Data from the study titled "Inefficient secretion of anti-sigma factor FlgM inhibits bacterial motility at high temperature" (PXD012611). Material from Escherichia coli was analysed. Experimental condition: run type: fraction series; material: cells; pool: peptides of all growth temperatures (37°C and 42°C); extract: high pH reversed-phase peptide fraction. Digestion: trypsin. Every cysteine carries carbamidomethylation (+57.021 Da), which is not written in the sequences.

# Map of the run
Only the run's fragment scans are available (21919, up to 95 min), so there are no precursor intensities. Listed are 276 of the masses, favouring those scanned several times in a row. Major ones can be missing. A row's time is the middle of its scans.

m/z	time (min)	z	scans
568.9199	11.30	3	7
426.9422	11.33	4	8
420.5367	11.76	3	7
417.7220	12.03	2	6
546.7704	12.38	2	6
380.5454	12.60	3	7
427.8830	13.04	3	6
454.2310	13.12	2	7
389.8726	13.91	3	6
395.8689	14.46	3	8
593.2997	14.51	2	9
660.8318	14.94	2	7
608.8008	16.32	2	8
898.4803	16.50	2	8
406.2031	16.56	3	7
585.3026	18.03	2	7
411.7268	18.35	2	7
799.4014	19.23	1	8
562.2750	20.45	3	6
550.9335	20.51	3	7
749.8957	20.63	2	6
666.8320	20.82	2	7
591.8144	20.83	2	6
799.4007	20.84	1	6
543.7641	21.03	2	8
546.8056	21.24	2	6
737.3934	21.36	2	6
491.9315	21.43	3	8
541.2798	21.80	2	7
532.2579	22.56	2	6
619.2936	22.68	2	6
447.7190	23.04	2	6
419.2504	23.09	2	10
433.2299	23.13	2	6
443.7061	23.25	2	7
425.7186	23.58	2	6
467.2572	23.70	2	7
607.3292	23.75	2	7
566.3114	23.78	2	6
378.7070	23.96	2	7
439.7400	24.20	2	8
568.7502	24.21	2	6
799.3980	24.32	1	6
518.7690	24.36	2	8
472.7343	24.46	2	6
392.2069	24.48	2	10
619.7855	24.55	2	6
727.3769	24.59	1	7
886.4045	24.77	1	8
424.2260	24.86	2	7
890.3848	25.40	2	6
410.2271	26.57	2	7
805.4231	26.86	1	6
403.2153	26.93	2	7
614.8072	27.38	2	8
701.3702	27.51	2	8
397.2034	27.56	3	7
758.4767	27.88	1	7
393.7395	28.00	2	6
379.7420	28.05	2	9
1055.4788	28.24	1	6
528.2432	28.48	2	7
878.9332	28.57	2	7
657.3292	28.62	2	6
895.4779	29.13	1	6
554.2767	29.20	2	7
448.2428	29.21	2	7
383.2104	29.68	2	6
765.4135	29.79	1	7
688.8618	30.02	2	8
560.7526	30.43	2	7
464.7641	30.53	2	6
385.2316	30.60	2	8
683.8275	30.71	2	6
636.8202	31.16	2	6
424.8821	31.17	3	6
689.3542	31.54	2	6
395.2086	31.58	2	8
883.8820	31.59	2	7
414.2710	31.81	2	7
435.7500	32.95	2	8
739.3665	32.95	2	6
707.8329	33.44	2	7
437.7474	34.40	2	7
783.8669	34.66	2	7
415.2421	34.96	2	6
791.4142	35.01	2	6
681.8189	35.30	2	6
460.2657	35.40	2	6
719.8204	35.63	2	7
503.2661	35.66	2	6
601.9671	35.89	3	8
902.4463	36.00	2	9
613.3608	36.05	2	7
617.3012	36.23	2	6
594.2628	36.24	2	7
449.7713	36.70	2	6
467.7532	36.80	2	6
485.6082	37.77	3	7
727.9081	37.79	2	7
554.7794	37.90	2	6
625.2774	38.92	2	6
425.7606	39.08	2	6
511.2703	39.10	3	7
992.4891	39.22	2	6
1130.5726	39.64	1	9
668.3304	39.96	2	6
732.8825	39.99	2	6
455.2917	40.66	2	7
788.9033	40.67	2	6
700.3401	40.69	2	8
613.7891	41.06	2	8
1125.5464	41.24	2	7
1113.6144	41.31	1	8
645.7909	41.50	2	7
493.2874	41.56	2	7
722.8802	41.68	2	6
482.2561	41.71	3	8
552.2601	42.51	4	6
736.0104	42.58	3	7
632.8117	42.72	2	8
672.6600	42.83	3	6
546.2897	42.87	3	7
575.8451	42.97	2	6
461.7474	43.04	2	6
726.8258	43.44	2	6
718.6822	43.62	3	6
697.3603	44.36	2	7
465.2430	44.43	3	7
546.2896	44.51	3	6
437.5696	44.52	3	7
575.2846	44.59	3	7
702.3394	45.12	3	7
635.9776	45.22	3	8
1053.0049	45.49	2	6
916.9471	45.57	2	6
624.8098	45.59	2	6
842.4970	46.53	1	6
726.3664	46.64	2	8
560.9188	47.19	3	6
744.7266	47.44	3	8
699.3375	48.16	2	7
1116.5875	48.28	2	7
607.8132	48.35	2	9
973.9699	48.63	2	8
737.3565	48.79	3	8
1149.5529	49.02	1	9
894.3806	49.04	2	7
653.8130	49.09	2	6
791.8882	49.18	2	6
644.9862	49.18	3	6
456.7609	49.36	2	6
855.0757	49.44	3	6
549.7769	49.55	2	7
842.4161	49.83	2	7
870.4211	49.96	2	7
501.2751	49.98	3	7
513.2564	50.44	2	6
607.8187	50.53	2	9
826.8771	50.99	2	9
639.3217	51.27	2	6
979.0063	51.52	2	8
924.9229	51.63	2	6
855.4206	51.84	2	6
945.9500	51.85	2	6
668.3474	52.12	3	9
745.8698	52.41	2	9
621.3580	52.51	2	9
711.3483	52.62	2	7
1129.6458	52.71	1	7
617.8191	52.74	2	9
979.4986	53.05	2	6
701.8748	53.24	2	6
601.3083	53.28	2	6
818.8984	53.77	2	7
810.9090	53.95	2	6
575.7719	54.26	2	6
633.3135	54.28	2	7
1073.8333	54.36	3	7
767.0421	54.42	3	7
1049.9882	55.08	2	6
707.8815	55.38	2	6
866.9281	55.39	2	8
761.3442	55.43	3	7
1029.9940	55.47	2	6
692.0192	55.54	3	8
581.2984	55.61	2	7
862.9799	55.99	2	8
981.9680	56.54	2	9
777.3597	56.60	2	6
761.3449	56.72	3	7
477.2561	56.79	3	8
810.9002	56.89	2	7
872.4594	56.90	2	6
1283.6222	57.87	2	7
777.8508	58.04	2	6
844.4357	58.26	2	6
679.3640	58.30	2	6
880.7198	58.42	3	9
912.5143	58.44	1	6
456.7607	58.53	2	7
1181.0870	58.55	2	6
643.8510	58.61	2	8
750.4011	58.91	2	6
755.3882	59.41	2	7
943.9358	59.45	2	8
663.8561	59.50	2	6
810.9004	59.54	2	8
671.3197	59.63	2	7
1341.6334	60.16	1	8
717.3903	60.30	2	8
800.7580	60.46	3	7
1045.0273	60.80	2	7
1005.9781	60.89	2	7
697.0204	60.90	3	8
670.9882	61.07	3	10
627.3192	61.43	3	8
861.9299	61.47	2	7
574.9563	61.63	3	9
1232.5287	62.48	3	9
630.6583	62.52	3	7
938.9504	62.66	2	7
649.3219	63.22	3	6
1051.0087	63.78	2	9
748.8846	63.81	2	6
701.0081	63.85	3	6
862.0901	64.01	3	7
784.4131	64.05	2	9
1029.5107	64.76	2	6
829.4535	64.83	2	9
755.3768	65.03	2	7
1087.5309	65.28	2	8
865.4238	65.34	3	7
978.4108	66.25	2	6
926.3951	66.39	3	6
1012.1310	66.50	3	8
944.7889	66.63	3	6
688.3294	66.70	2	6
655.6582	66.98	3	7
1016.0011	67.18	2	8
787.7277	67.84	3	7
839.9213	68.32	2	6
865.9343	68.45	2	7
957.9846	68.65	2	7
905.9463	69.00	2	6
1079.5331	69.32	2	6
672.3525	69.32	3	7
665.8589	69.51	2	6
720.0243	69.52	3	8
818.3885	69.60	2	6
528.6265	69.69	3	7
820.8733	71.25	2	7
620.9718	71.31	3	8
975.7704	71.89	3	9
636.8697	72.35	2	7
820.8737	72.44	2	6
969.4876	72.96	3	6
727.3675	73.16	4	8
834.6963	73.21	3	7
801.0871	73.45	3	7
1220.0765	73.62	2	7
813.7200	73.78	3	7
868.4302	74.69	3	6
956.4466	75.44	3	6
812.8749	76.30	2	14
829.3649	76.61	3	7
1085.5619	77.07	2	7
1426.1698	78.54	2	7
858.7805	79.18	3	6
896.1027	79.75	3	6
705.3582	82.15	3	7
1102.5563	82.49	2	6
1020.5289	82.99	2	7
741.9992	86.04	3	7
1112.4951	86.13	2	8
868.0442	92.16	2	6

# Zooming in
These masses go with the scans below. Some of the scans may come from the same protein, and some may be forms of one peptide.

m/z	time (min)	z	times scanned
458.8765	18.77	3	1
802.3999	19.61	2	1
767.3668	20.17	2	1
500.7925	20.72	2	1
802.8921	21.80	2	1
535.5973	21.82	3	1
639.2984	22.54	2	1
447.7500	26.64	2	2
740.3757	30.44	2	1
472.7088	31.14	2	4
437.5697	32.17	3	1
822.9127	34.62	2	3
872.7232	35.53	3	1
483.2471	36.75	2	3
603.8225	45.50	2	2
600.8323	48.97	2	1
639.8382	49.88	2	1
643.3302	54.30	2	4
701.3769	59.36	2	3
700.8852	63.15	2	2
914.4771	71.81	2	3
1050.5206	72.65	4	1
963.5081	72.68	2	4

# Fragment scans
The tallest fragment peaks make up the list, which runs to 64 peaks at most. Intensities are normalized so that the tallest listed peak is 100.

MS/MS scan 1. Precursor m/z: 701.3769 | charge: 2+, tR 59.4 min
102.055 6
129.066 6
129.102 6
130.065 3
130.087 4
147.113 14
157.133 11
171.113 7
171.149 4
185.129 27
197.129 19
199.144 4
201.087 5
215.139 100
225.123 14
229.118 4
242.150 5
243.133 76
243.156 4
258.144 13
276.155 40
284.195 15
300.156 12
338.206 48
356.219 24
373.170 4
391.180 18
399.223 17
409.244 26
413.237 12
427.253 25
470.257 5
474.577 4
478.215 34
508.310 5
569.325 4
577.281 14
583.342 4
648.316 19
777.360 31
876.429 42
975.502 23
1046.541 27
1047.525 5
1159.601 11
Call: EILAVVEAVSN[Deamidated]EK
Est. probability: 99%
Also possible: none found
Protein: Transcription termination/antitermination protein NusA (nusA, P0AFF8)
Peak labels:
102.055 6 a1
129.066 6 ?
129.102 6 y1-H2O
130.065 3 ?
130.087 4 y1-NH3
147.113 14 y1
157.133 11 LA-CO internal
171.113 7 AV internal
171.149 4 VV-CO internal
185.129 27 LA internal
197.129 19 ?
199.144 4 VV internal
201.087 5 EA internal
215.139 100 a2
225.123 14 b2-H2O
229.118 4 VE internal
242.150 5 ?
243.133 76 b2
243.156 4 ?
258.144 13 y2-H2O
276.155 40 y2
284.195 15 LAV internal
300.156 12 VEA internal
338.206 48 b3-H2O
356.219 24 b3
373.170 4 y3-H2O
391.180 18 y3
399.223 17 AVVE internal
409.244 26 b4-H2O
413.237 12 ?
427.253 25 b4
470.257 5 ?
474.577 4 ?
478.215 34 y4
508.310 5 b5-H2O
569.325 4 ?
577.281 14 y5
583.342 4 ?
648.316 19 y6
777.360 31 y7
876.429 42 y8
975.502 23 y9
1046.541 27 y10
1047.525 5 ?
1159.601 11 y11

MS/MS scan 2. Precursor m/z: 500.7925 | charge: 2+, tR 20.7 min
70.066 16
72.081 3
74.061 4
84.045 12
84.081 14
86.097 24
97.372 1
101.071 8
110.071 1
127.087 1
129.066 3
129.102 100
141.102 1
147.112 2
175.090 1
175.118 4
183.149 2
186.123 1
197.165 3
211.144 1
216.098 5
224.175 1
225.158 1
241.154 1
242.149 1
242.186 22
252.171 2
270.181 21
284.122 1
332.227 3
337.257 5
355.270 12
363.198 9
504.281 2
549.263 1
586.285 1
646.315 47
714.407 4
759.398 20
Call: IKLPADSTR
Est. probability: 99%
Also possible: none found
Protein: Lipoyl synthase (lipA, P60718)
Peak labels:
70.066 16 imm P
72.081 3 ?
74.061 4 imm T
84.045 12 ?
84.081 14 imm K-NH3
86.097 24 imm L/I
97.372 1 ?
101.071 8 ?
110.071 1 ?
127.087 1 ?
129.066 3 ?
129.102 100 ?
141.102 1 ?
147.112 2 ?
175.090 1 ?
175.118 4 y1
183.149 2 LP-CO internal
186.123 1 ?
197.165 3 ?
211.144 1 LP internal
216.098 5 ?
224.175 1 b2-H2O
225.158 1 b2-NH3
241.154 1 ?
242.149 1 ?
242.186 22 b2
252.171 2 ?
270.181 21 ?
284.122 1 PAD internal
332.227 3 ?
337.257 5 b3-H2O
355.270 12 b3
363.198 9 y3
504.281 2 ?
549.263 1 y5
586.285 1 ?
646.315 47 y6
714.407 4 ?
759.398 20 y7

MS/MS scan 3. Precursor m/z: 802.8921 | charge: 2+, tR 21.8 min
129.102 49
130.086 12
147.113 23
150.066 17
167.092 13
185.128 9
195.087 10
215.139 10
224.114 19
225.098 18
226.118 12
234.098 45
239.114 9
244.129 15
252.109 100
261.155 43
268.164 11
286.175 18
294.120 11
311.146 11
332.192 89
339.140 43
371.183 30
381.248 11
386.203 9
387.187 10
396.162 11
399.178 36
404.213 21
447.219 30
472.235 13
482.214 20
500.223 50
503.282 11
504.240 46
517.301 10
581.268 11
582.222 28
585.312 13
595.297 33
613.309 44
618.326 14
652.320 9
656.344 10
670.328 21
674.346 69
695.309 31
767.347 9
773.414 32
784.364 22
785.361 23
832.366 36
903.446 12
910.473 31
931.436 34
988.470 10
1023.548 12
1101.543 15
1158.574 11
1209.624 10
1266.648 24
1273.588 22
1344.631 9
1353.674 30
Call: GGHSGGEIHVGLGN[Deamidated]ANK
Est. probability: 99%
Also possible: none found
Protein: Cytosol non-specific dipeptidase (pepD, P15288)
Peak labels:
129.102 49 y1-H2O
130.086 12 y1-NH3
147.113 23 y1
150.066 17 ?
167.092 13 GH-CO internal
185.128 9 ?
195.087 10 GH internal
215.139 10 ?
224.114 19 a3
225.098 18 HS internal
226.118 12 ?
234.098 45 b3-H2O
239.114 9 ?
244.129 15 y2-NH3
252.109 100 b3
261.155 43 y2
268.164 11 ?
286.175 18 ?
294.120 11 ?
311.146 11 a4
332.192 89 y3
339.140 43 b4
371.183 30 ?
381.248 11 ?
386.203 9 ?
387.187 10 ?
396.162 11 b5
399.178 36 ?
404.213 21 ?
447.219 30 y4
472.235 13 ?
482.214 20 ?
500.223 50 ?
503.282 11 ?
504.240 46 y5
517.301 10 ?
581.268 11 ?
582.222 28 b7
585.312 13 ?
595.297 33 ?
613.309 44 ?
618.326 14 ?
652.320 9 ?
656.344 10 ?
670.328 21 ?
674.346 69 y7
695.309 31 b8
767.347 9 ?
773.414 32 y8
784.364 22 ?
785.361 23 ?
832.366 36 b9
903.446 12 a10
910.473 31 y9
931.436 34 b10
988.470 10 ?
1023.548 12 y10
1101.543 15 b12
1158.574 11 b13
1209.624 10 y12
1266.648 24 y13
1273.588 22 b14
1344.631 9 b15
1353.674 30 y14

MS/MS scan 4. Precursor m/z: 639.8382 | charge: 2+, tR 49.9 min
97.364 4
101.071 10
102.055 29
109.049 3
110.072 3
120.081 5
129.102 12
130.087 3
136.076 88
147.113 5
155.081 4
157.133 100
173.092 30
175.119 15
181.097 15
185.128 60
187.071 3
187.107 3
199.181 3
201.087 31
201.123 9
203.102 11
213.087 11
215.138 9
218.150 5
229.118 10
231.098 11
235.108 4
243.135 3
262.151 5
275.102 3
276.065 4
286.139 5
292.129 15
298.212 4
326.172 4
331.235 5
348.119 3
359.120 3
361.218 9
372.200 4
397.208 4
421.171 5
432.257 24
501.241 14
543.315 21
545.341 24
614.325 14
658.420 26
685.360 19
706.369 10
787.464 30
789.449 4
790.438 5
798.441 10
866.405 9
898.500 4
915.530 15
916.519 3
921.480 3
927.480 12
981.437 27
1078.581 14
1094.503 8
Call: AEYQELLAVSR
Est. probability: 99%
Also possible: none found
Protein: Adenine deaminase (ade, Q7A9L5)
Peak labels:
97.364 4 ?
101.071 10 imm Q
102.055 29 imm E
109.049 3 ?
110.072 3 ?
120.081 5 ?
129.102 12 ?
130.087 3 ?
136.076 88 imm Y
147.113 5 ?
155.081 4 ?
157.133 100 ?
173.092 30 a2
175.119 15 y1
181.097 15 ?
185.128 60 ?
187.071 3 ?
187.107 3 ?
199.181 3 ?
201.087 31 b2
201.123 9 ?
203.102 11 ?
213.087 11 ?
215.138 9 ?
218.150 5 ?
229.118 10 ?
231.098 11 ?
235.108 4 ?
243.135 3 ?
262.151 5 y2
275.102 3 ?
276.065 4 ?
286.139 5 ?
292.129 15 ?
298.212 4 ?
326.172 4 ?
331.235 5 ?
348.119 3 ?
359.120 3 ?
361.218 9 y3
372.200 4 ?
397.208 4 ?
421.171 5 EYQ internal
432.257 24 y4
501.241 14 ?
543.315 21 ?
545.341 24 y5
614.325 14 ?
658.420 26 y6
685.360 19 ?
706.369 10 ?
787.464 30 y7
789.449 4 ?
790.438 5 ?
798.441 10 ?
866.405 9 ?
898.500 4 y8-NH3
915.530 15 y8
916.519 3 ?
921.480 3 ?
927.480 12 ?
981.437 27 ?
1078.581 14 y9
1094.503 8 ?
Likely co-fragmented peptide: ALIDCYPDIAK (2+), giving y1 at 147.11 | b2 at 185.13 | y2 at 218.15 | b3 at 298.21 | y3 at 331.24 | y5 at 543.32 | y7 at 866.41 | y8 at 981.44

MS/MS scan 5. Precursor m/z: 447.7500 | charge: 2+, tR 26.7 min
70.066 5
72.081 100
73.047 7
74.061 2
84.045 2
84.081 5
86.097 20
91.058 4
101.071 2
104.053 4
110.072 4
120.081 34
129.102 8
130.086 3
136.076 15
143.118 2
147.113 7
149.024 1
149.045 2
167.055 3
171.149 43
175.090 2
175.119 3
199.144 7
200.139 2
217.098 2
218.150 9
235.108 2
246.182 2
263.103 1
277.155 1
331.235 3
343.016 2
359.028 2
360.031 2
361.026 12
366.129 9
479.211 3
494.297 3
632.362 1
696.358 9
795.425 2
Call: VVSDYLAK
Est. probability: 99%
Also possible: none found
Protein: Aconitate hydratase A (acnA, P25516)
Peak labels:
70.066 5 ?
72.081 100 imm V
73.047 7 ?
74.061 2 ?
84.045 2 ?
84.081 5 imm K-NH3
86.097 20 imm L/I
91.058 4 ?
101.071 2 ?
104.053 4 ?
110.072 4 ?
120.081 34 ?
129.102 8 y1-H2O
130.086 3 y1-NH3
136.076 15 imm Y
143.118 2 ?
147.113 7 y1
149.024 1 ?
149.045 2 ?
167.055 3 ?
171.149 43 a2
175.090 2 ?
175.119 3 ?
199.144 7 b2
200.139 2 y2-H2O
217.098 2 ?
218.150 9 y2
235.108 2 ?
246.182 2 ?
263.103 1 ?
277.155 1 YL internal
331.235 3 y3
343.016 2 ?
359.028 2 ?
360.031 2 ?
361.026 12 ?
366.129 9 SDY internal
479.211 3 SDYL internal
494.297 3 y4
632.362 1 ?
696.358 9 y6
795.425 2 y7

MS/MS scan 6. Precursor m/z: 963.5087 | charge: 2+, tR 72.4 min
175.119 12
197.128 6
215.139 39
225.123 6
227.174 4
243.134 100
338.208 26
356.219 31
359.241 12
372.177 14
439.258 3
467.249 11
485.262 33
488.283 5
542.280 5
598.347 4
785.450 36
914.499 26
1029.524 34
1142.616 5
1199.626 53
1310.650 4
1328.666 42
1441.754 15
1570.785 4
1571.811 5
Call: ELLEIEGLDEPTVEALR
Est. probability: 99%
Also possible: none found
Protein: Transcription termination/antitermination protein NusA (nusA, P0AFF8)
Peak labels:
175.119 12 y1
197.128 6 ?
215.139 39 a2
225.123 6 b2-H2O
227.174 4 LL internal
243.134 100 b2
338.208 26 b3-H2O
356.219 31 b3
359.241 12 y3
372.177 14 EIE internal
439.258 3 ?
467.249 11 b4-H2O
485.262 33 b4
488.283 5 y4
542.280 5 ?
598.347 4 b5
785.450 36 y7
914.499 26 y8
1029.524 34 y9
1142.616 5 y10
1199.626 53 y11
1310.650 4 y12-H2O
1328.666 42 y12
1441.754 15 y13
1570.785 4 y14
1571.811 5 ?

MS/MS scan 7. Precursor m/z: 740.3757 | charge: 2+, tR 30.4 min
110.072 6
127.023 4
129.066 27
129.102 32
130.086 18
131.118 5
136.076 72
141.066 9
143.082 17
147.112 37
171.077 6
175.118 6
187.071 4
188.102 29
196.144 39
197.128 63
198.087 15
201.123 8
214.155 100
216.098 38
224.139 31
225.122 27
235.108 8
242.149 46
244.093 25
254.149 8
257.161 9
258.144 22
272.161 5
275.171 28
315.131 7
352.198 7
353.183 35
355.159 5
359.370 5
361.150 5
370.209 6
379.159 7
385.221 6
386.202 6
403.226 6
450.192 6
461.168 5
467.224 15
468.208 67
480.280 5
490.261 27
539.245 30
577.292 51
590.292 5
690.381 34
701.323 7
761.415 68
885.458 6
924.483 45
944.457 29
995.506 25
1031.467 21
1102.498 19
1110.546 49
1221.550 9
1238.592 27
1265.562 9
Call: QLQDAYALSSQQK
Est. probability: 99%
Also possible: none found
Protein: Probable acetyl-CoA acetyltransferase (yqeF, Q46939)
Peak labels:
110.072 6 ?
127.023 4 ?
129.066 27 ?
129.102 32 y1-H2O
130.086 18 y1-NH3
131.118 5 ?
136.076 72 imm Y
141.066 9 ?
143.082 17 ?
147.112 37 y1
171.077 6 ?
175.118 6 ?
187.071 4 DA internal
188.102 29 SQ-CO internal
196.144 39 ?
197.128 63 ?
198.087 15 SQ-H2O internal
201.123 8 LS internal
214.155 100 a2
216.098 38 SQ internal
224.139 31 b2-H2O
225.122 27 b2-NH3
235.108 8 AY internal
242.149 46 b2
244.093 25 QD internal
254.149 8 ALS-H2O internal
257.161 9 y2-H2O
258.144 22 y2-NH3
272.161 5 ALS internal
275.171 28 y2
315.131 7 QDA internal
352.198 7 b3-H2O
353.183 35 b3-NH3
355.159 5 ?
359.370 5 ?
361.150 5 ?
370.209 6 b3
379.159 7 ?
385.221 6 y3-H2O
386.202 6 y3-NH3
403.226 6 y3
450.192 6 ?
461.168 5 ?
467.224 15 b4-H2O
468.208 67 b4-NH3
480.280 5 ?
490.261 27 y4
539.245 30 b5-NH3
577.292 51 y5
590.292 5 ?
690.381 34 y6
701.323 7 b6-H2O
761.415 68 y7
885.458 6 b8-H2O
924.483 45 y8
944.457 29 ?
995.506 25 y9
1031.467 21 ?
1102.498 19 ?
1110.546 49 y10
1221.550 9 y11-NH3
1238.592 27 y11
1265.562 9 ?

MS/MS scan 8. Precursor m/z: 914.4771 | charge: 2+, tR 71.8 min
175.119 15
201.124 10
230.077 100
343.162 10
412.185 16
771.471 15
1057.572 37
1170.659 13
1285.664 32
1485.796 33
Call: DNISLDLGNN[Deamidated]AEAVILR
Est. probability: 70%
Also possible: DNISLDLGN[Deamidated]NAEAVILR (prob. 20%)
Localization is not certain.
Protein: Transcription termination/antitermination protein NusA (nusA, P0AFF8)
Peak labels, assuming the first:
175.119 15 y1
201.124 10 IS internal
230.077 100 b2
343.162 10 b3
412.185 16 b4-H2O
771.471 15 y7
1057.572 37 y10
1170.659 13 y11
1285.664 32 y12
1485.796 33 y14

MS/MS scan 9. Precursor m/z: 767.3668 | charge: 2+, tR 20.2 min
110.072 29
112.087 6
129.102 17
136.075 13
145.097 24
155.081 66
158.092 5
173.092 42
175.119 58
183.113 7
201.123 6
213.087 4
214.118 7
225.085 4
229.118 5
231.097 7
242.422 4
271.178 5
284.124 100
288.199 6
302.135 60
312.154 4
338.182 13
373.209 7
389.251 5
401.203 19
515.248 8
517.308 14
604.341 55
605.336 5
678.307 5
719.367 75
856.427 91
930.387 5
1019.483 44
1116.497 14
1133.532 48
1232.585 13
Call: ATEVNYHDSGATIR
Est. probability: 99%
Also possible: none found
Protein: UDP-N-acetylmuramoyl-L-alanyl-D-glutamate--2,6-diaminopimelate ligase (murE, Q8X9Z2)
Peak labels:
110.072 29 imm H
112.087 6 imm R-NH3
129.102 17 ?
136.075 13 imm Y
145.097 24 a2
155.081 66 b2-H2O
158.092 5 y1-NH3
173.092 42 b2
175.119 58 y1
183.113 7 ?
201.123 6 EV-CO internal
213.087 4 TE-H2O internal
214.118 7 VN internal
225.085 4 ?
229.118 5 EV internal
231.097 7 TE internal
242.422 4 ?
271.178 5 y2-NH3
284.124 100 b3-H2O
288.199 6 y2
302.135 60 b3
312.154 4 ?
338.182 13 ?
373.209 7 a4
389.251 5 y3
401.203 19 b4
515.248 8 b5
517.308 14 y5
604.341 55 y6
605.336 5 ?
678.307 5 b6
719.367 75 y7
856.427 91 y8
930.387 5 b8
1019.483 44 y9
1116.497 14 y10-NH3
1133.532 48 y10
1232.585 13 ?

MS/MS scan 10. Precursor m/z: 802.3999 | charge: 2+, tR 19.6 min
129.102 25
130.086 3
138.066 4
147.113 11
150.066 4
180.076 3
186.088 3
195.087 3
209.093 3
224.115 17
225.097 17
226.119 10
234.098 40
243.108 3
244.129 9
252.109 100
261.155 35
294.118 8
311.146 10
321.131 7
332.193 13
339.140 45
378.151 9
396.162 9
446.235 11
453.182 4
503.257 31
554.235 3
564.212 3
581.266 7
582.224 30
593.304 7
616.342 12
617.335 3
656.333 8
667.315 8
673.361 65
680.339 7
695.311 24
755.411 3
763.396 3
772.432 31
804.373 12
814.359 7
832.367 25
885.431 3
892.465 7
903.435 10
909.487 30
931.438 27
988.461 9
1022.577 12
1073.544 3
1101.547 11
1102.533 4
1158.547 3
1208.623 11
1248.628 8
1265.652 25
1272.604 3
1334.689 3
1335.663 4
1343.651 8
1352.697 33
Compared with scan 3, this peptide measures about 0.98 Da lighter. Shared peaks include scan 3's b7, b8, b9, b10, b12, y1, y2 and y3. Moved by the same mass: scan 3's b14 to 1272.60, b15 to 1343.65, y4 to 446.24, y5 to 503.26, y7 to 673.36.
Call: GGHSGGEIHVGLGNANK
Est. probability: 99%
Also possible: none found
Protein: Cytosol non-specific dipeptidase (pepD, P15288)
Peak labels:
129.102 25 y1-H2O
130.086 3 y1-NH3
138.066 4 ?
147.113 11 y1
150.066 4 ?
180.076 3 ?
186.088 3 NA internal
195.087 3 GH internal
209.093 3 ?
224.115 17 a3
225.097 17 HS internal
226.119 10 ?
234.098 40 b3-H2O
243.108 3 GNA internal
244.129 9 y2-NH3
252.109 100 b3
261.155 35 y2
294.118 8 ?
311.146 10 a4
321.131 7 b4-H2O
332.193 13 y3
339.140 45 b4
378.151 9 b5-H2O
396.162 9 b5
446.235 11 y4
453.182 4 b6
503.257 31 y5
554.235 3 a7
564.212 3 b7-H2O
581.266 7 ?
582.224 30 b7
593.304 7 ?
616.342 12 y6
617.335 3 ?
656.333 8 y7-NH3
667.315 8 a8
673.361 65 y7
680.339 7 ?
695.311 24 b8
755.411 3 y8-NH3
763.396 3 ?
772.432 31 y8
804.373 12 a9
814.359 7 b9-H2O
832.367 25 b9
885.431 3 ?
892.465 7 y9-NH3
903.435 10 ?
909.487 30 y9
931.438 27 b10
988.461 9 b11
1022.577 12 y10
1073.544 3 a12
1101.547 11 b12
1102.533 4 ?
1158.547 3 b13
1208.623 11 y12
1248.628 8 y13-NH3
1265.652 25 y13
1272.604 3 b14
1334.689 3 y14-H2O
1335.663 4 y14-NH3
1343.651 8 b15
1352.697 33 y14

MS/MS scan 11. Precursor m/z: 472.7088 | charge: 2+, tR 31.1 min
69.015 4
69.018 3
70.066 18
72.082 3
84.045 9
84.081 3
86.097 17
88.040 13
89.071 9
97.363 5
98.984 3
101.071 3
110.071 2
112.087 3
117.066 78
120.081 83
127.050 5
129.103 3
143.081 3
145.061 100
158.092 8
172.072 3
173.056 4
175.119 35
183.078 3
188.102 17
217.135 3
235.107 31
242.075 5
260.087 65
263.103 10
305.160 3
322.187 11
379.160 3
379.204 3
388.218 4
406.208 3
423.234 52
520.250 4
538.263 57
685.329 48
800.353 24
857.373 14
Call: SGDFDTFR
Est. probability: 99%
Also possible: none found
Protein: Transcription termination/antitermination protein NusA (nusA, P0AFF8)
Peak labels:
69.015 4 ?
69.018 3 ?
70.066 18 ?
72.082 3 ?
84.045 9 ?
84.081 3 ?
86.097 17 ?
88.040 13 imm D
89.071 9 ?
97.363 5 ?
98.984 3 ?
101.071 3 ?
110.071 2 ?
112.087 3 imm R-NH3
117.066 78 a2
120.081 83 imm F
127.050 5 b2-H2O
129.103 3 ?
143.081 3 ?
145.061 100 b2
158.092 8 y1-NH3
172.072 3 ?
173.056 4 GD internal
175.119 35 y1
183.078 3 ?
188.102 17 ?
217.135 3 ?
235.107 31 DF-CO internal
242.075 5 b3-H2O
260.087 65 b3
263.103 10 DF internal
305.160 3 y2-NH3
322.187 11 y2
379.160 3 ?
379.204 3 ?
388.218 4 ?
406.208 3 y3-NH3
423.234 52 y3
520.250 4 y4-H2O
538.263 57 y4
685.329 48 y5
800.353 24 y6
857.373 14 y7

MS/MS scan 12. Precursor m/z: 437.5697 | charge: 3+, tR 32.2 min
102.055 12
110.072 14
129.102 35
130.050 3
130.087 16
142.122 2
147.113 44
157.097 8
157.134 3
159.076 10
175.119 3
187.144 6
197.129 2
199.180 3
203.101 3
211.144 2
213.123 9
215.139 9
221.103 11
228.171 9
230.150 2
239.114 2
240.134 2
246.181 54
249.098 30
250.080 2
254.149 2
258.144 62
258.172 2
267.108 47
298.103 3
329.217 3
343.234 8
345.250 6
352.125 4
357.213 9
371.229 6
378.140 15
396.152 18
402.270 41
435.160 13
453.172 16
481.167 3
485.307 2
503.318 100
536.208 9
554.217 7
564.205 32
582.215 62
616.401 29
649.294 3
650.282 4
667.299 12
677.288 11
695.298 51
Call: EHEGEIITGVVK
Est. probability: 99%
Also possible: none found
Protein: Transcription termination/antitermination protein NusA (nusA, P0AFF8)
Peak labels:
102.055 12 a1
110.072 14 imm H
129.102 35 y1-H2O
130.050 3 ?
130.087 16 y1-NH3
142.122 2 ?
147.113 44 y1
157.097 8 GV internal
157.134 3 ?
159.076 10 TG internal
175.119 3 ?
187.144 6 IT-CO internal
197.129 2 IT-H2O internal
199.180 3 ?
203.101 3 ?
211.144 2 ?
213.123 9 ?
215.139 9 IT internal
221.103 11 ?
228.171 9 y2-H2O
230.150 2 ?
239.114 2 a2
240.134 2 TGV-H2O internal
246.181 54 y2
249.098 30 b2-H2O
250.080 2 ?
254.149 2 ?
258.144 62 TGV internal
258.172 2 ?
267.108 47 b2
298.103 3 ?
329.217 3 ?
343.234 8 ?
345.250 6 y3
352.125 4 ?
357.213 9 TGVV internal
371.229 6 ITGV internal
378.140 15 b3-H2O
396.152 18 b3
402.270 41 y4
435.160 13 b4-H2O
453.172 16 b4
481.167 3 ?
485.307 2 y5-H2O
503.318 100 y5
536.208 9 ?
554.217 7 a5
564.205 32 b5-H2O
582.215 62 b5
616.401 29 y6
649.294 3 ?
650.282 4 ?
667.299 12 a6
677.288 11 b6-H2O
695.298 51 b6

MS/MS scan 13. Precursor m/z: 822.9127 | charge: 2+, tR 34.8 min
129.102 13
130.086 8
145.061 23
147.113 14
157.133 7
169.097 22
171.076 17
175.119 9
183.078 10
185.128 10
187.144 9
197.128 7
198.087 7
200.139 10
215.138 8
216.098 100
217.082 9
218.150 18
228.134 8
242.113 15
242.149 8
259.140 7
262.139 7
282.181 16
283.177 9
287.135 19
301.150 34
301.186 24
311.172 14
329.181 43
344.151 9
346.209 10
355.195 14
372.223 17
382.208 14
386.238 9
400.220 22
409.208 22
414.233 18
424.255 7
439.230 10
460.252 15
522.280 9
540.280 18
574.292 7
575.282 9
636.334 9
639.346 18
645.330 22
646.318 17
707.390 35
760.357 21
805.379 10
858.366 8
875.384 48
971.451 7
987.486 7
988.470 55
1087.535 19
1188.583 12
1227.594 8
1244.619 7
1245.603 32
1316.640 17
Call: no reliable match

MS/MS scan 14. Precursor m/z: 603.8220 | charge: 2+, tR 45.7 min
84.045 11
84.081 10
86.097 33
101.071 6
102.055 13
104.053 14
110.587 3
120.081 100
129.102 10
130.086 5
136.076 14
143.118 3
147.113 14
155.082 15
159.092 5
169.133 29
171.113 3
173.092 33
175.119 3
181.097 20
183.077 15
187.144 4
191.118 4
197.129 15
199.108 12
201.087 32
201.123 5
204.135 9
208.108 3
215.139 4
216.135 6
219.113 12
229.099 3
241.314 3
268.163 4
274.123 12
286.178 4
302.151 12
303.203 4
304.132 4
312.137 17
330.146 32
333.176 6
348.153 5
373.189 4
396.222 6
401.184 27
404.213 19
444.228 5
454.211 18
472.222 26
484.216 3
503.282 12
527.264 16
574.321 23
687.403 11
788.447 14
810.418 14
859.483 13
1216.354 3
Call: EAFATIAVAADK
Est. probability: 99%
Also possible: none found
Protein: Cytosol non-specific dipeptidase (pepD, P15288)
Peak labels:
84.045 11 imm E-H2O
84.081 10 imm K-NH3
86.097 33 imm L/I
101.071 6 ?
102.055 13 a1
104.053 14 ?
110.587 3 ?
120.081 100 imm F
129.102 10 y1-H2O
130.086 5 y1-NH3
136.076 14 ?
143.118 3 AV-CO internal
147.113 14 y1
155.082 15 ?
159.092 5 ?
169.133 29 ?
171.113 3 AV internal
173.092 33 a2
175.119 3 ?
181.097 20 ?
183.077 15 b2-H2O
187.144 4 TI-CO internal
191.118 4 AF-CO internal
197.129 15 TI-H2O internal
199.108 12 ?
201.087 32 b2
201.123 5 ?
204.135 9 ?
208.108 3 ?
215.139 4 TI internal
216.135 6 ?
219.113 12 AF internal
229.099 3 ?
241.314 3 ?
268.163 4 ATI-H2O internal
274.123 12 ?
286.178 4 ATI internal
302.151 12 ?
303.203 4 ?
304.132 4 ?
312.137 17 ?
330.146 32 b3-H2O
333.176 6 y3
348.153 5 b3
373.189 4 ?
396.222 6 ?
401.184 27 b4-H2O
404.213 19 y4
444.228 5 ?
454.211 18 ?
472.222 26 ?
484.216 3 ?
503.282 12 y5
527.264 16 ?
574.321 23 y6
687.403 11 y7
788.447 14 y8
810.418 14 ?
859.483 13 y9
1216.354 3 ?

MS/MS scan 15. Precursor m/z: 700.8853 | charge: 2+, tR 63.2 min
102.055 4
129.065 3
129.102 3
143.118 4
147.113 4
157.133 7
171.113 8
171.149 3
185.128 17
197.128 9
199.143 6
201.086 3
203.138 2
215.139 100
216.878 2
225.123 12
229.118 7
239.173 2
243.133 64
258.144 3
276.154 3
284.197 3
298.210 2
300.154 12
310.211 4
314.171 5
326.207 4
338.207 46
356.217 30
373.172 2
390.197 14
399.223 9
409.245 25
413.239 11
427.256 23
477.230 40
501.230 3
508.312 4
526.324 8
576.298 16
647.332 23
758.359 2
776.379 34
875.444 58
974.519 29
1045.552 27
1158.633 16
Relative to scan 1, the neutral mass is about 0.98 Da lighter. Shared peaks include that scan's b2, b3, b4, y1 and y2. Shifted by that mass: that scan's y3 to 390.20, y4 to 477.23, y5 to 576.30, y6 to 647.33, y7 to 776.38.
Call: EILAVVEAVSNEK
Est. probability: 99%
Also possible: none found
Protein: Transcription termination/antitermination protein NusA (nusA, P0AFF8)
Peak labels:
102.055 4 a1
129.065 3 ?
129.102 3 y1-H2O
143.118 4 AV-CO internal
147.113 4 y1
157.133 7 LA-CO internal
171.113 8 AV internal
171.149 3 VV-CO internal
185.128 17 LA internal
197.128 9 ?
199.143 6 VV internal
201.086 3 EA internal
203.138 2 ?
215.139 100 a2
216.878 2 ?
225.123 12 b2-H2O
229.118 7 VE internal
239.173 2 ?
243.133 64 b2
258.144 3 y2-H2O
276.154 3 y2
284.197 3 LAV internal
298.210 2 ILA internal
300.154 12 VEA internal
310.211 4 ?
314.171 5 ?
326.207 4 ?
338.207 46 b3-H2O
356.217 30 b3
373.172 2 y3-NH3
390.197 14 y3
399.223 9 AVVE internal
409.245 25 b4-H2O
413.239 11 ?
427.256 23 b4
477.230 40 y4
501.230 3 ?
508.312 4 b5-H2O
526.324 8 b5
576.298 16 y5
647.332 23 y6
758.359 2 y7-H2O
776.379 34 y7
875.444 58 y8
974.519 29 y9
1045.552 27 y10
1158.633 16 y11

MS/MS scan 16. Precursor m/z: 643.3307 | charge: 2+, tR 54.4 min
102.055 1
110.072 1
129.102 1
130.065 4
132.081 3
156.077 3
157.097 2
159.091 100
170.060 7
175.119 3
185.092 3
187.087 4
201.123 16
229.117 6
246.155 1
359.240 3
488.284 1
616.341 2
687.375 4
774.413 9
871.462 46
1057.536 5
Call: DIWPSAQEIAR
Est. probability: 99%
Also possible: none found
Protein: Aconitate hydratase A (acnA, P25516)
Peak labels:
102.055 1 imm E
110.072 1 ?
129.102 1 ?
130.065 4 ?
132.081 3 ?
156.077 3 ?
157.097 2 PS-CO internal
159.091 100 imm W
170.060 7 ?
175.119 3 y1
185.092 3 PS internal
187.087 4 ?
201.123 16 a2
229.117 6 b2
246.155 1 y2
359.240 3 y3
488.284 1 y4
616.341 2 y5
687.375 4 y6
774.413 9 y7
871.462 46 y8
1057.536 5 y9

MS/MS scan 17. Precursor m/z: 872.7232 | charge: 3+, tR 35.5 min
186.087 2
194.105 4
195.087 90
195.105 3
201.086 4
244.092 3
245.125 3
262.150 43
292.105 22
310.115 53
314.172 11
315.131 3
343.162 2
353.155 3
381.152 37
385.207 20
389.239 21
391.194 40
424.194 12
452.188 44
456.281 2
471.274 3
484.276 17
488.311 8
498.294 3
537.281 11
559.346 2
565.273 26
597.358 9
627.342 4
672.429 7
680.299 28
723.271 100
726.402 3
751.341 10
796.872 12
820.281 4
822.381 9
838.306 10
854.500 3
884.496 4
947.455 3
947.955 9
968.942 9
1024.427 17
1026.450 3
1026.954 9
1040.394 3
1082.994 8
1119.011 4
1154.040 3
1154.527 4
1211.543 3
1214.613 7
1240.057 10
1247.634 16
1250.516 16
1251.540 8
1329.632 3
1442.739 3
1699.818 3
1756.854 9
Call: HGDAALDAASDSVRPLTTN[Deamidated]GCDESR
Est. probability: 99%
Also possible: none found
Protein: Phosphohistidine phosphatase SixA (sixA, P76502)
Peak labels:
186.087 2 ?
194.105 4 ?
195.087 90 b2
195.105 3 ?
201.086 4 ?
244.092 3 GDA internal
245.125 3 y2-NH3
262.150 43 y2
292.105 22 b3-H2O
310.115 53 b3
314.172 11 ?
315.131 3 GDAA internal
343.162 2 ?
353.155 3 a4
381.152 37 b4
385.207 20 ?
389.239 21 ?
391.194 40 y3
424.194 12 a5
452.188 44 b5
456.281 2 ?
471.274 3 ?
484.276 17 ?
488.311 8 ?
498.294 3 ?
537.281 11 a6
559.346 2 ?
565.273 26 b6
597.358 9 ?
627.342 4 ?
672.429 7 ?
680.299 28 b7
723.271 100 y6
726.402 3 ?
751.341 10 b8
796.872 12 y14++
820.281 4 y7-H2O
822.381 9 b9
838.306 10 y7
854.500 3 ?
884.496 4 ?
947.455 3 b19++
947.955 9 ?
968.942 9 y18++
1024.427 17 b11
1026.450 3 y19++
1026.954 9 ?
1040.394 3 y9
1082.994 8 y20++
1119.011 4 ?
1154.040 3 y22++
1154.527 4 ?
1211.543 3 y23++
1214.613 7 ?
1240.057 10 y24++
1247.634 16 ?
1250.516 16 y11
1251.540 8 ?
1329.632 3 ?
1442.739 3 ?
1699.818 3 ?
1756.854 9 ?

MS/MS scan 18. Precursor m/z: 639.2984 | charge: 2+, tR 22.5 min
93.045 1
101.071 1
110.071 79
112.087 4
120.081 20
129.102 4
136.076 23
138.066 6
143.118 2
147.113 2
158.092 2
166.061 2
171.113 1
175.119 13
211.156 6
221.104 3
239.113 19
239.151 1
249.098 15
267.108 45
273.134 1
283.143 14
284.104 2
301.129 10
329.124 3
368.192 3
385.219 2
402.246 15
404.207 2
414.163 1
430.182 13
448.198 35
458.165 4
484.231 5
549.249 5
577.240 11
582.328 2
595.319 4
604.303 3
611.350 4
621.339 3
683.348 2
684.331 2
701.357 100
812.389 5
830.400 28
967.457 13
Call: FYHEPSDNLR
Est. probability: 99%
Also possible: none found
Protein: UDP-N-acetylmuramoyl-L-alanyl-D-glutamate--2,6-diaminopimelate ligase (murE, Q8X9Z2)
Peak labels:
93.045 1 ?
101.071 1 ?
110.071 79 imm H
112.087 4 imm R-NH3
120.081 20 imm F
129.102 4 ?
136.076 23 imm Y
138.066 6 ?
143.118 2 ?
147.113 2 ?
158.092 2 y1-NH3
166.061 2 ?
171.113 1 ?
175.119 13 y1
211.156 6 ?
221.104 3 ?
239.113 19 HE-CO internal
239.151 1 ?
249.098 15 HE-H2O internal
267.108 45 HE internal
273.134 1 YH-CO internal
283.143 14 a2
284.104 2 ?
301.129 10 YH internal
329.124 3 ?
368.192 3 ?
385.219 2 y3-NH3
402.246 15 y3
404.207 2 ?
414.163 1 PSDN internal
430.182 13 ?
448.198 35 b3
458.165 4 ?
484.231 5 y8++
549.249 5 a4
577.240 11 b4
582.328 2 ?
595.319 4 ?
604.303 3 y5
611.350 4 ?
621.339 3 ?
683.348 2 y6-H2O
684.331 2 y6-NH3
701.357 100 y6
812.389 5 y7-H2O
830.400 28 y7
967.457 13 y8

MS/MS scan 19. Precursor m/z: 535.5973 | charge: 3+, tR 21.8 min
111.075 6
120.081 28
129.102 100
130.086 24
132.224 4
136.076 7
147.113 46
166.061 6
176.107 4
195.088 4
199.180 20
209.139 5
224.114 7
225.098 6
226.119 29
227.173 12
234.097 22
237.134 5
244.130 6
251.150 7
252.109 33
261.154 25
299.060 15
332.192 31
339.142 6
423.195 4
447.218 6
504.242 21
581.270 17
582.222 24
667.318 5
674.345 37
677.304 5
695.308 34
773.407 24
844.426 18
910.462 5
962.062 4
The same neutral mass as scan 3, at another charge and at about the same time. Shared peaks include scan 3's y1, y2, y3, y4, y5, y7, y8 and y9.
Call: GGHSGGEIHVGLGN[Deamidated]ANK
Est. probability: 95%
Also possible: none found
Protein: Cytosol non-specific dipeptidase (pepD, P15288)
Peak labels:
111.075 6 ?
120.081 28 ?
129.102 100 y1-H2O
130.086 24 y1-NH3
132.224 4 ?
136.076 7 ?
147.113 46 y1
166.061 6 ?
176.107 4 ?
195.088 4 GH internal
199.180 20 ?
209.139 5 HV-CO internal
224.114 7 y4++
225.098 6 HS internal
226.119 29 ?
227.173 12 ?
234.097 22 b3-H2O
237.134 5 HV internal
244.130 6 y2-NH3
251.150 7 IH internal
252.109 33 b3
261.154 25 y2
299.060 15 ?
332.192 31 y3
339.142 6 b4
423.195 4 ?
447.218 6 y4
504.242 21 y5
581.270 17 ?
582.222 24 b7
667.318 5 a8
674.345 37 y7
677.304 5 b8-H2O
695.308 34 b8
773.407 24 y8
844.426 18 ?
910.462 5 y9
962.062 4 ?

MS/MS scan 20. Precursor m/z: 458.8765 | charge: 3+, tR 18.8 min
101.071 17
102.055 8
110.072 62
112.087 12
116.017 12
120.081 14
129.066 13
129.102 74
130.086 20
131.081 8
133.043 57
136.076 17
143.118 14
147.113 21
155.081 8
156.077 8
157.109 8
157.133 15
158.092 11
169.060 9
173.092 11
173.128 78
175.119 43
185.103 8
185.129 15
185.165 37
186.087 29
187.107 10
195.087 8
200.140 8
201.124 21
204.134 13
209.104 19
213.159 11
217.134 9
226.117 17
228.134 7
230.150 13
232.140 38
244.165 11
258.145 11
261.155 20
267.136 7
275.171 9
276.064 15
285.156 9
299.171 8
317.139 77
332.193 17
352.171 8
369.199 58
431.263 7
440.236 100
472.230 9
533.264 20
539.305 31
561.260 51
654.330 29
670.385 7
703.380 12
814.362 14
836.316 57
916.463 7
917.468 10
Call: RCPFCDVAHGR
Est. probability: 99%
Also possible: none found
Protein: Lipoyl synthase (lipA, P60718)
Peak labels:
101.071 17 ?
102.055 8 ?
110.072 62 imm H
112.087 12 imm R-NH3
116.017 12 ?
120.081 14 imm F
129.066 13 ?
129.102 74 ?
130.086 20 ?
131.081 8 ?
133.043 57 imm C(cam)
136.076 17 ?
143.118 14 ?
147.113 21 ?
155.081 8 ?
156.077 8 ?
157.109 8 y1-H2O
157.133 15 ?
158.092 11 y1-NH3
169.060 9 ?
173.092 11 ?
173.128 78 ?
175.119 43 y1
185.103 8 y3++
185.129 15 ?
185.165 37 ?
186.087 29 ?
187.107 10 ?
195.087 8 HG internal
200.140 8 ?
201.124 21 ?
204.134 13 ?
209.104 19 AH internal
213.159 11 ?
217.134 9 ?
226.117 17 ?
228.134 7 ?
230.150 13 ?
232.140 38 y2
244.165 11 ?
258.145 11 ?
261.155 20 ?
267.136 7 ?
275.171 9 ?
276.064 15 CD internal
285.156 9 ?
299.171 8 ?
317.139 77 b2
332.193 17 ?
352.171 8 y3-NH3
369.199 58 y3
431.263 7 ?
440.236 100 y4
472.230 9 ?
533.264 20 a4
539.305 31 y5
561.260 51 b4
654.330 29 y6
670.385 7 ?
703.380 12 ?
814.362 14 y7
836.316 57 b6
916.463 7 ?
917.468 10 ?

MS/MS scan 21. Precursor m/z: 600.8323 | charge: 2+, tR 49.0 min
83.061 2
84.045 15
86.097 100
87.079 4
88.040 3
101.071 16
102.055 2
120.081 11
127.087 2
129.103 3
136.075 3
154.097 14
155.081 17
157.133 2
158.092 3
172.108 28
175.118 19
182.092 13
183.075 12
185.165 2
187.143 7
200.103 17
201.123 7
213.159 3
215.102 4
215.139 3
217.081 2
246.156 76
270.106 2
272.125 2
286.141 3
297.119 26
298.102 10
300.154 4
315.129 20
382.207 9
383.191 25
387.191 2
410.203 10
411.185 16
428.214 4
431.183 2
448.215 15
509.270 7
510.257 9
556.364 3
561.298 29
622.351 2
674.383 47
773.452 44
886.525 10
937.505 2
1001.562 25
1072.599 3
Call: QADIVLLSDAR
Est. probability: 99%
Also possible: none found
Protein: Adenine deaminase (ade, Q7A9L5)
Peak labels:
83.061 2 ?
84.045 15 imm Q-NH3
86.097 100 imm L/I
87.079 4 ?
88.040 3 imm D
101.071 16 a1
102.055 2 ?
120.081 11 ?
127.087 2 ?
129.103 3 ?
136.075 3 ?
154.097 14 ?
155.081 17 ?
157.133 2 ?
158.092 3 y1-NH3
172.108 28 a2
175.118 19 y1
182.092 13 b2-H2O
183.075 12 b2-NH3
185.165 2 IV-CO internal
187.143 7 ?
200.103 17 b2
201.123 7 LS internal
213.159 3 IV internal
215.102 4 ?
215.139 3 ?
217.081 2 ?
246.156 76 y2
270.106 2 ?
272.125 2 ?
286.141 3 ?
297.119 26 b3-H2O
298.102 10 b3-NH3
300.154 4 ADI internal
315.129 20 b3
382.207 9 ?
383.191 25 ?
387.191 2 ?
410.203 10 b4-H2O
411.185 16 b4-NH3
428.214 4 b4
431.183 2 ?
448.215 15 y4
509.270 7 b5-H2O
510.257 9 b5-NH3
556.364 3 ?
561.298 29 y5
622.351 2 b6-H2O
674.383 47 y6
773.452 44 y7
886.525 10 ?
937.505 2 b9-H2O
1001.562 25 y9
1072.599 3 y10

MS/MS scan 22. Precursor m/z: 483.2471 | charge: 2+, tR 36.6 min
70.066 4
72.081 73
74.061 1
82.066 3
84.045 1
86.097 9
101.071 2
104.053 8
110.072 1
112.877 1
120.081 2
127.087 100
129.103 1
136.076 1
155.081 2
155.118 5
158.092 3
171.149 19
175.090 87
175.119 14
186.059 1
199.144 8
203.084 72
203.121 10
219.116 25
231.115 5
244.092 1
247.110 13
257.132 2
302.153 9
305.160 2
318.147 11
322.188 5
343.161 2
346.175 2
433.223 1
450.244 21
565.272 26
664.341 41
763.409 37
Call: AMVVDQFR
Est. probability: 99%
Also possible: none found
Protein: Transcription termination/antitermination protein NusA (nusA, P0AFF8)
Peak labels:
70.066 4 ?
72.081 73 imm V
74.061 1 ?
82.066 3 ?
84.045 1 imm Q-NH3
86.097 9 ?
101.071 2 imm Q
104.053 8 imm M
110.072 1 ?
112.877 1 ?
120.081 2 imm F
127.087 100 ?
129.103 1 ?
136.076 1 ?
155.081 2 ?
155.118 5 ?
158.092 3 y1-NH3
171.149 19 VV-CO internal
175.090 87 a2
175.119 14 y1
186.059 1 ?
199.144 8 VV internal
203.084 72 b2
203.121 10 MV-CO internal
219.116 25 ?
231.115 5 MV internal
244.092 1 DQ internal
247.110 13 ?
257.132 2 ?
302.153 9 b3
305.160 2 y2-NH3
318.147 11 ?
322.188 5 y2
343.161 2 VDQ internal
346.175 2 ?
433.223 1 y3-NH3
450.244 21 y3
565.272 26 y4
664.341 41 y5
763.409 37 y6

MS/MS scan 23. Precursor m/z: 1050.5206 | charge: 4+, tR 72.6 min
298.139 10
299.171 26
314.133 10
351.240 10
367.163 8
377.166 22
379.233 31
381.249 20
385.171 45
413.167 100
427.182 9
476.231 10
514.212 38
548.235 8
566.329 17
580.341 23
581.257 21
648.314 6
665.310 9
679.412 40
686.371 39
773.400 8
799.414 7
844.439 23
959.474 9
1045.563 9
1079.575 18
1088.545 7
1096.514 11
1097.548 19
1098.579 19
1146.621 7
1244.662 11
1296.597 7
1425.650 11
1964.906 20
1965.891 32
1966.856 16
Call: IGQPLAVSTETFVTPDAEPAPLPAEEIEAEHDASPLVDDK
Est. probability: 90%
Also possible: none found
Protein: Phosphatidylserine decarboxylase proenzyme (psd, P0A8K3)
Peak labels:
298.139 10 AEP internal
299.171 26 b3
314.133 10 TPD internal
351.240 10 ?
367.163 8 ?
377.166 22 y3
379.233 31 PAPL internal
381.249 20 PLAV internal
385.171 45 TPDA internal
413.167 100 PDAE internal
427.182 9 PAEE internal
476.231 10 y4
514.212 38 ?
548.235 8 ?
566.329 17 ?
580.341 23 b6
581.257 21 PDAEPA internal
648.314 6 ?
665.310 9 ?
679.412 40 b7
686.371 39 y6
773.400 8 y7
799.414 7 ?
844.439 23 y8
959.474 9 y9
1045.563 9 ?
1079.575 18 b11-H2O
1088.545 7 ?
1096.514 11 y10
1097.548 19 ?
1098.579 19 ?
1146.621 7 ?
1244.662 11 b12
1296.597 7 y12
1425.650 11 y13
1964.906 20 y18
1965.891 32 ?
1966.856 16 ?

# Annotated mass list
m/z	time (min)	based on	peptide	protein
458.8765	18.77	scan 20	RCPFCDVAHGR	lipA
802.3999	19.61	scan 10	GGHSGGEIHVGLGNANK	pepD
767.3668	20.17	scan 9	ATEVNYHDSGATIR	murE
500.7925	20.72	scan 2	IKLPADSTR	lipA
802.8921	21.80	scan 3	GGHSGGEIHVGLGN[Deamidated]ANK	pepD
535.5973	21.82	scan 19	GGHSGGEIHVGLGN[Deamidated]ANK	pepD
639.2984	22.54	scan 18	FYHEPSDNLR	murE
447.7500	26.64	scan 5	VVSDYLAK	acnA
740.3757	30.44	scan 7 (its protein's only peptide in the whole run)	QLQDAYALSSQQK	yqeF (rests on one peptide)
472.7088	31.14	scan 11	SGDFDTFR	nusA
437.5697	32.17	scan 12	EHEGEIITGVVK	nusA
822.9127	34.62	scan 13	unknown	-
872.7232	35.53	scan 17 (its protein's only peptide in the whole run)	HGDAALDAASDSVRPLTTN[Deamidated]GCDESR	sixA (rests on one peptide)
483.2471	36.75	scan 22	AMVVDQFR	nusA
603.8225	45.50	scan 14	EAFATIAVAADK	pepD
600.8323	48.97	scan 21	QADIVLLSDAR	ade
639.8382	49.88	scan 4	AEYQELLAVSR	ade
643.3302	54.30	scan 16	DIWPSAQEIAR	acnA
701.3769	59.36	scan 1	EILAVVEAVSN[Deamidated]EK	nusA
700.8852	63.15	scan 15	EILAVVEAVSNEK	nusA
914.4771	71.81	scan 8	DNISLDLGNN[Deamidated]AEAVILR (site uncertain)	nusA
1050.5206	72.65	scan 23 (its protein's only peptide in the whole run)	IGQPLAVSTETFVTPDAEPAPLPAEEIEAEHDASPLVDDK	psd (rests on one peptide)
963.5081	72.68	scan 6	ELLEIEGLDEPTVEALR	nusA

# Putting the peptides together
- Scans 1, 6, 8, 11, 12, 15 and 22: 6 peptides of Transcription termination/antitermination protein NusA (nusA, P0AFF8). These scans cover residues 4-16, 53-60, 124-143, 148-164 and 391-407 of its 495 residues.
- Scans 2 and 20: 2 peptides of Lipoyl synthase (lipA, P60718). These scans cover residues 43-51 and 97-107 of its 321 residues.
- Scans 3, 10, 14 and 19: 2 peptides of Cytosol non-specific dipeptidase (pepD, P15288). These scans cover residues 213-229 and 261-272 of its 485 residues.
- Scans 4 and 21: 2 peptides of Adenine deaminase (ade, Q7A9L5). These scans cover residues 15-25 and 340-350 of its 588 residues.
- Scans 5 and 16: 2 peptides of Aconitate hydratase A (acnA, P25516). These scans cover residues 475-482 and 586-596 of its 891 residues.
- Scans 9 and 18: 2 peptides of UDP-N-acetylmuramoyl-L-alanyl-D-glutamate--2,6-diaminopimelate ligase (murE, Q8X9Z2). These scans cover residues 101-110 and 276-289 of its 495 residues.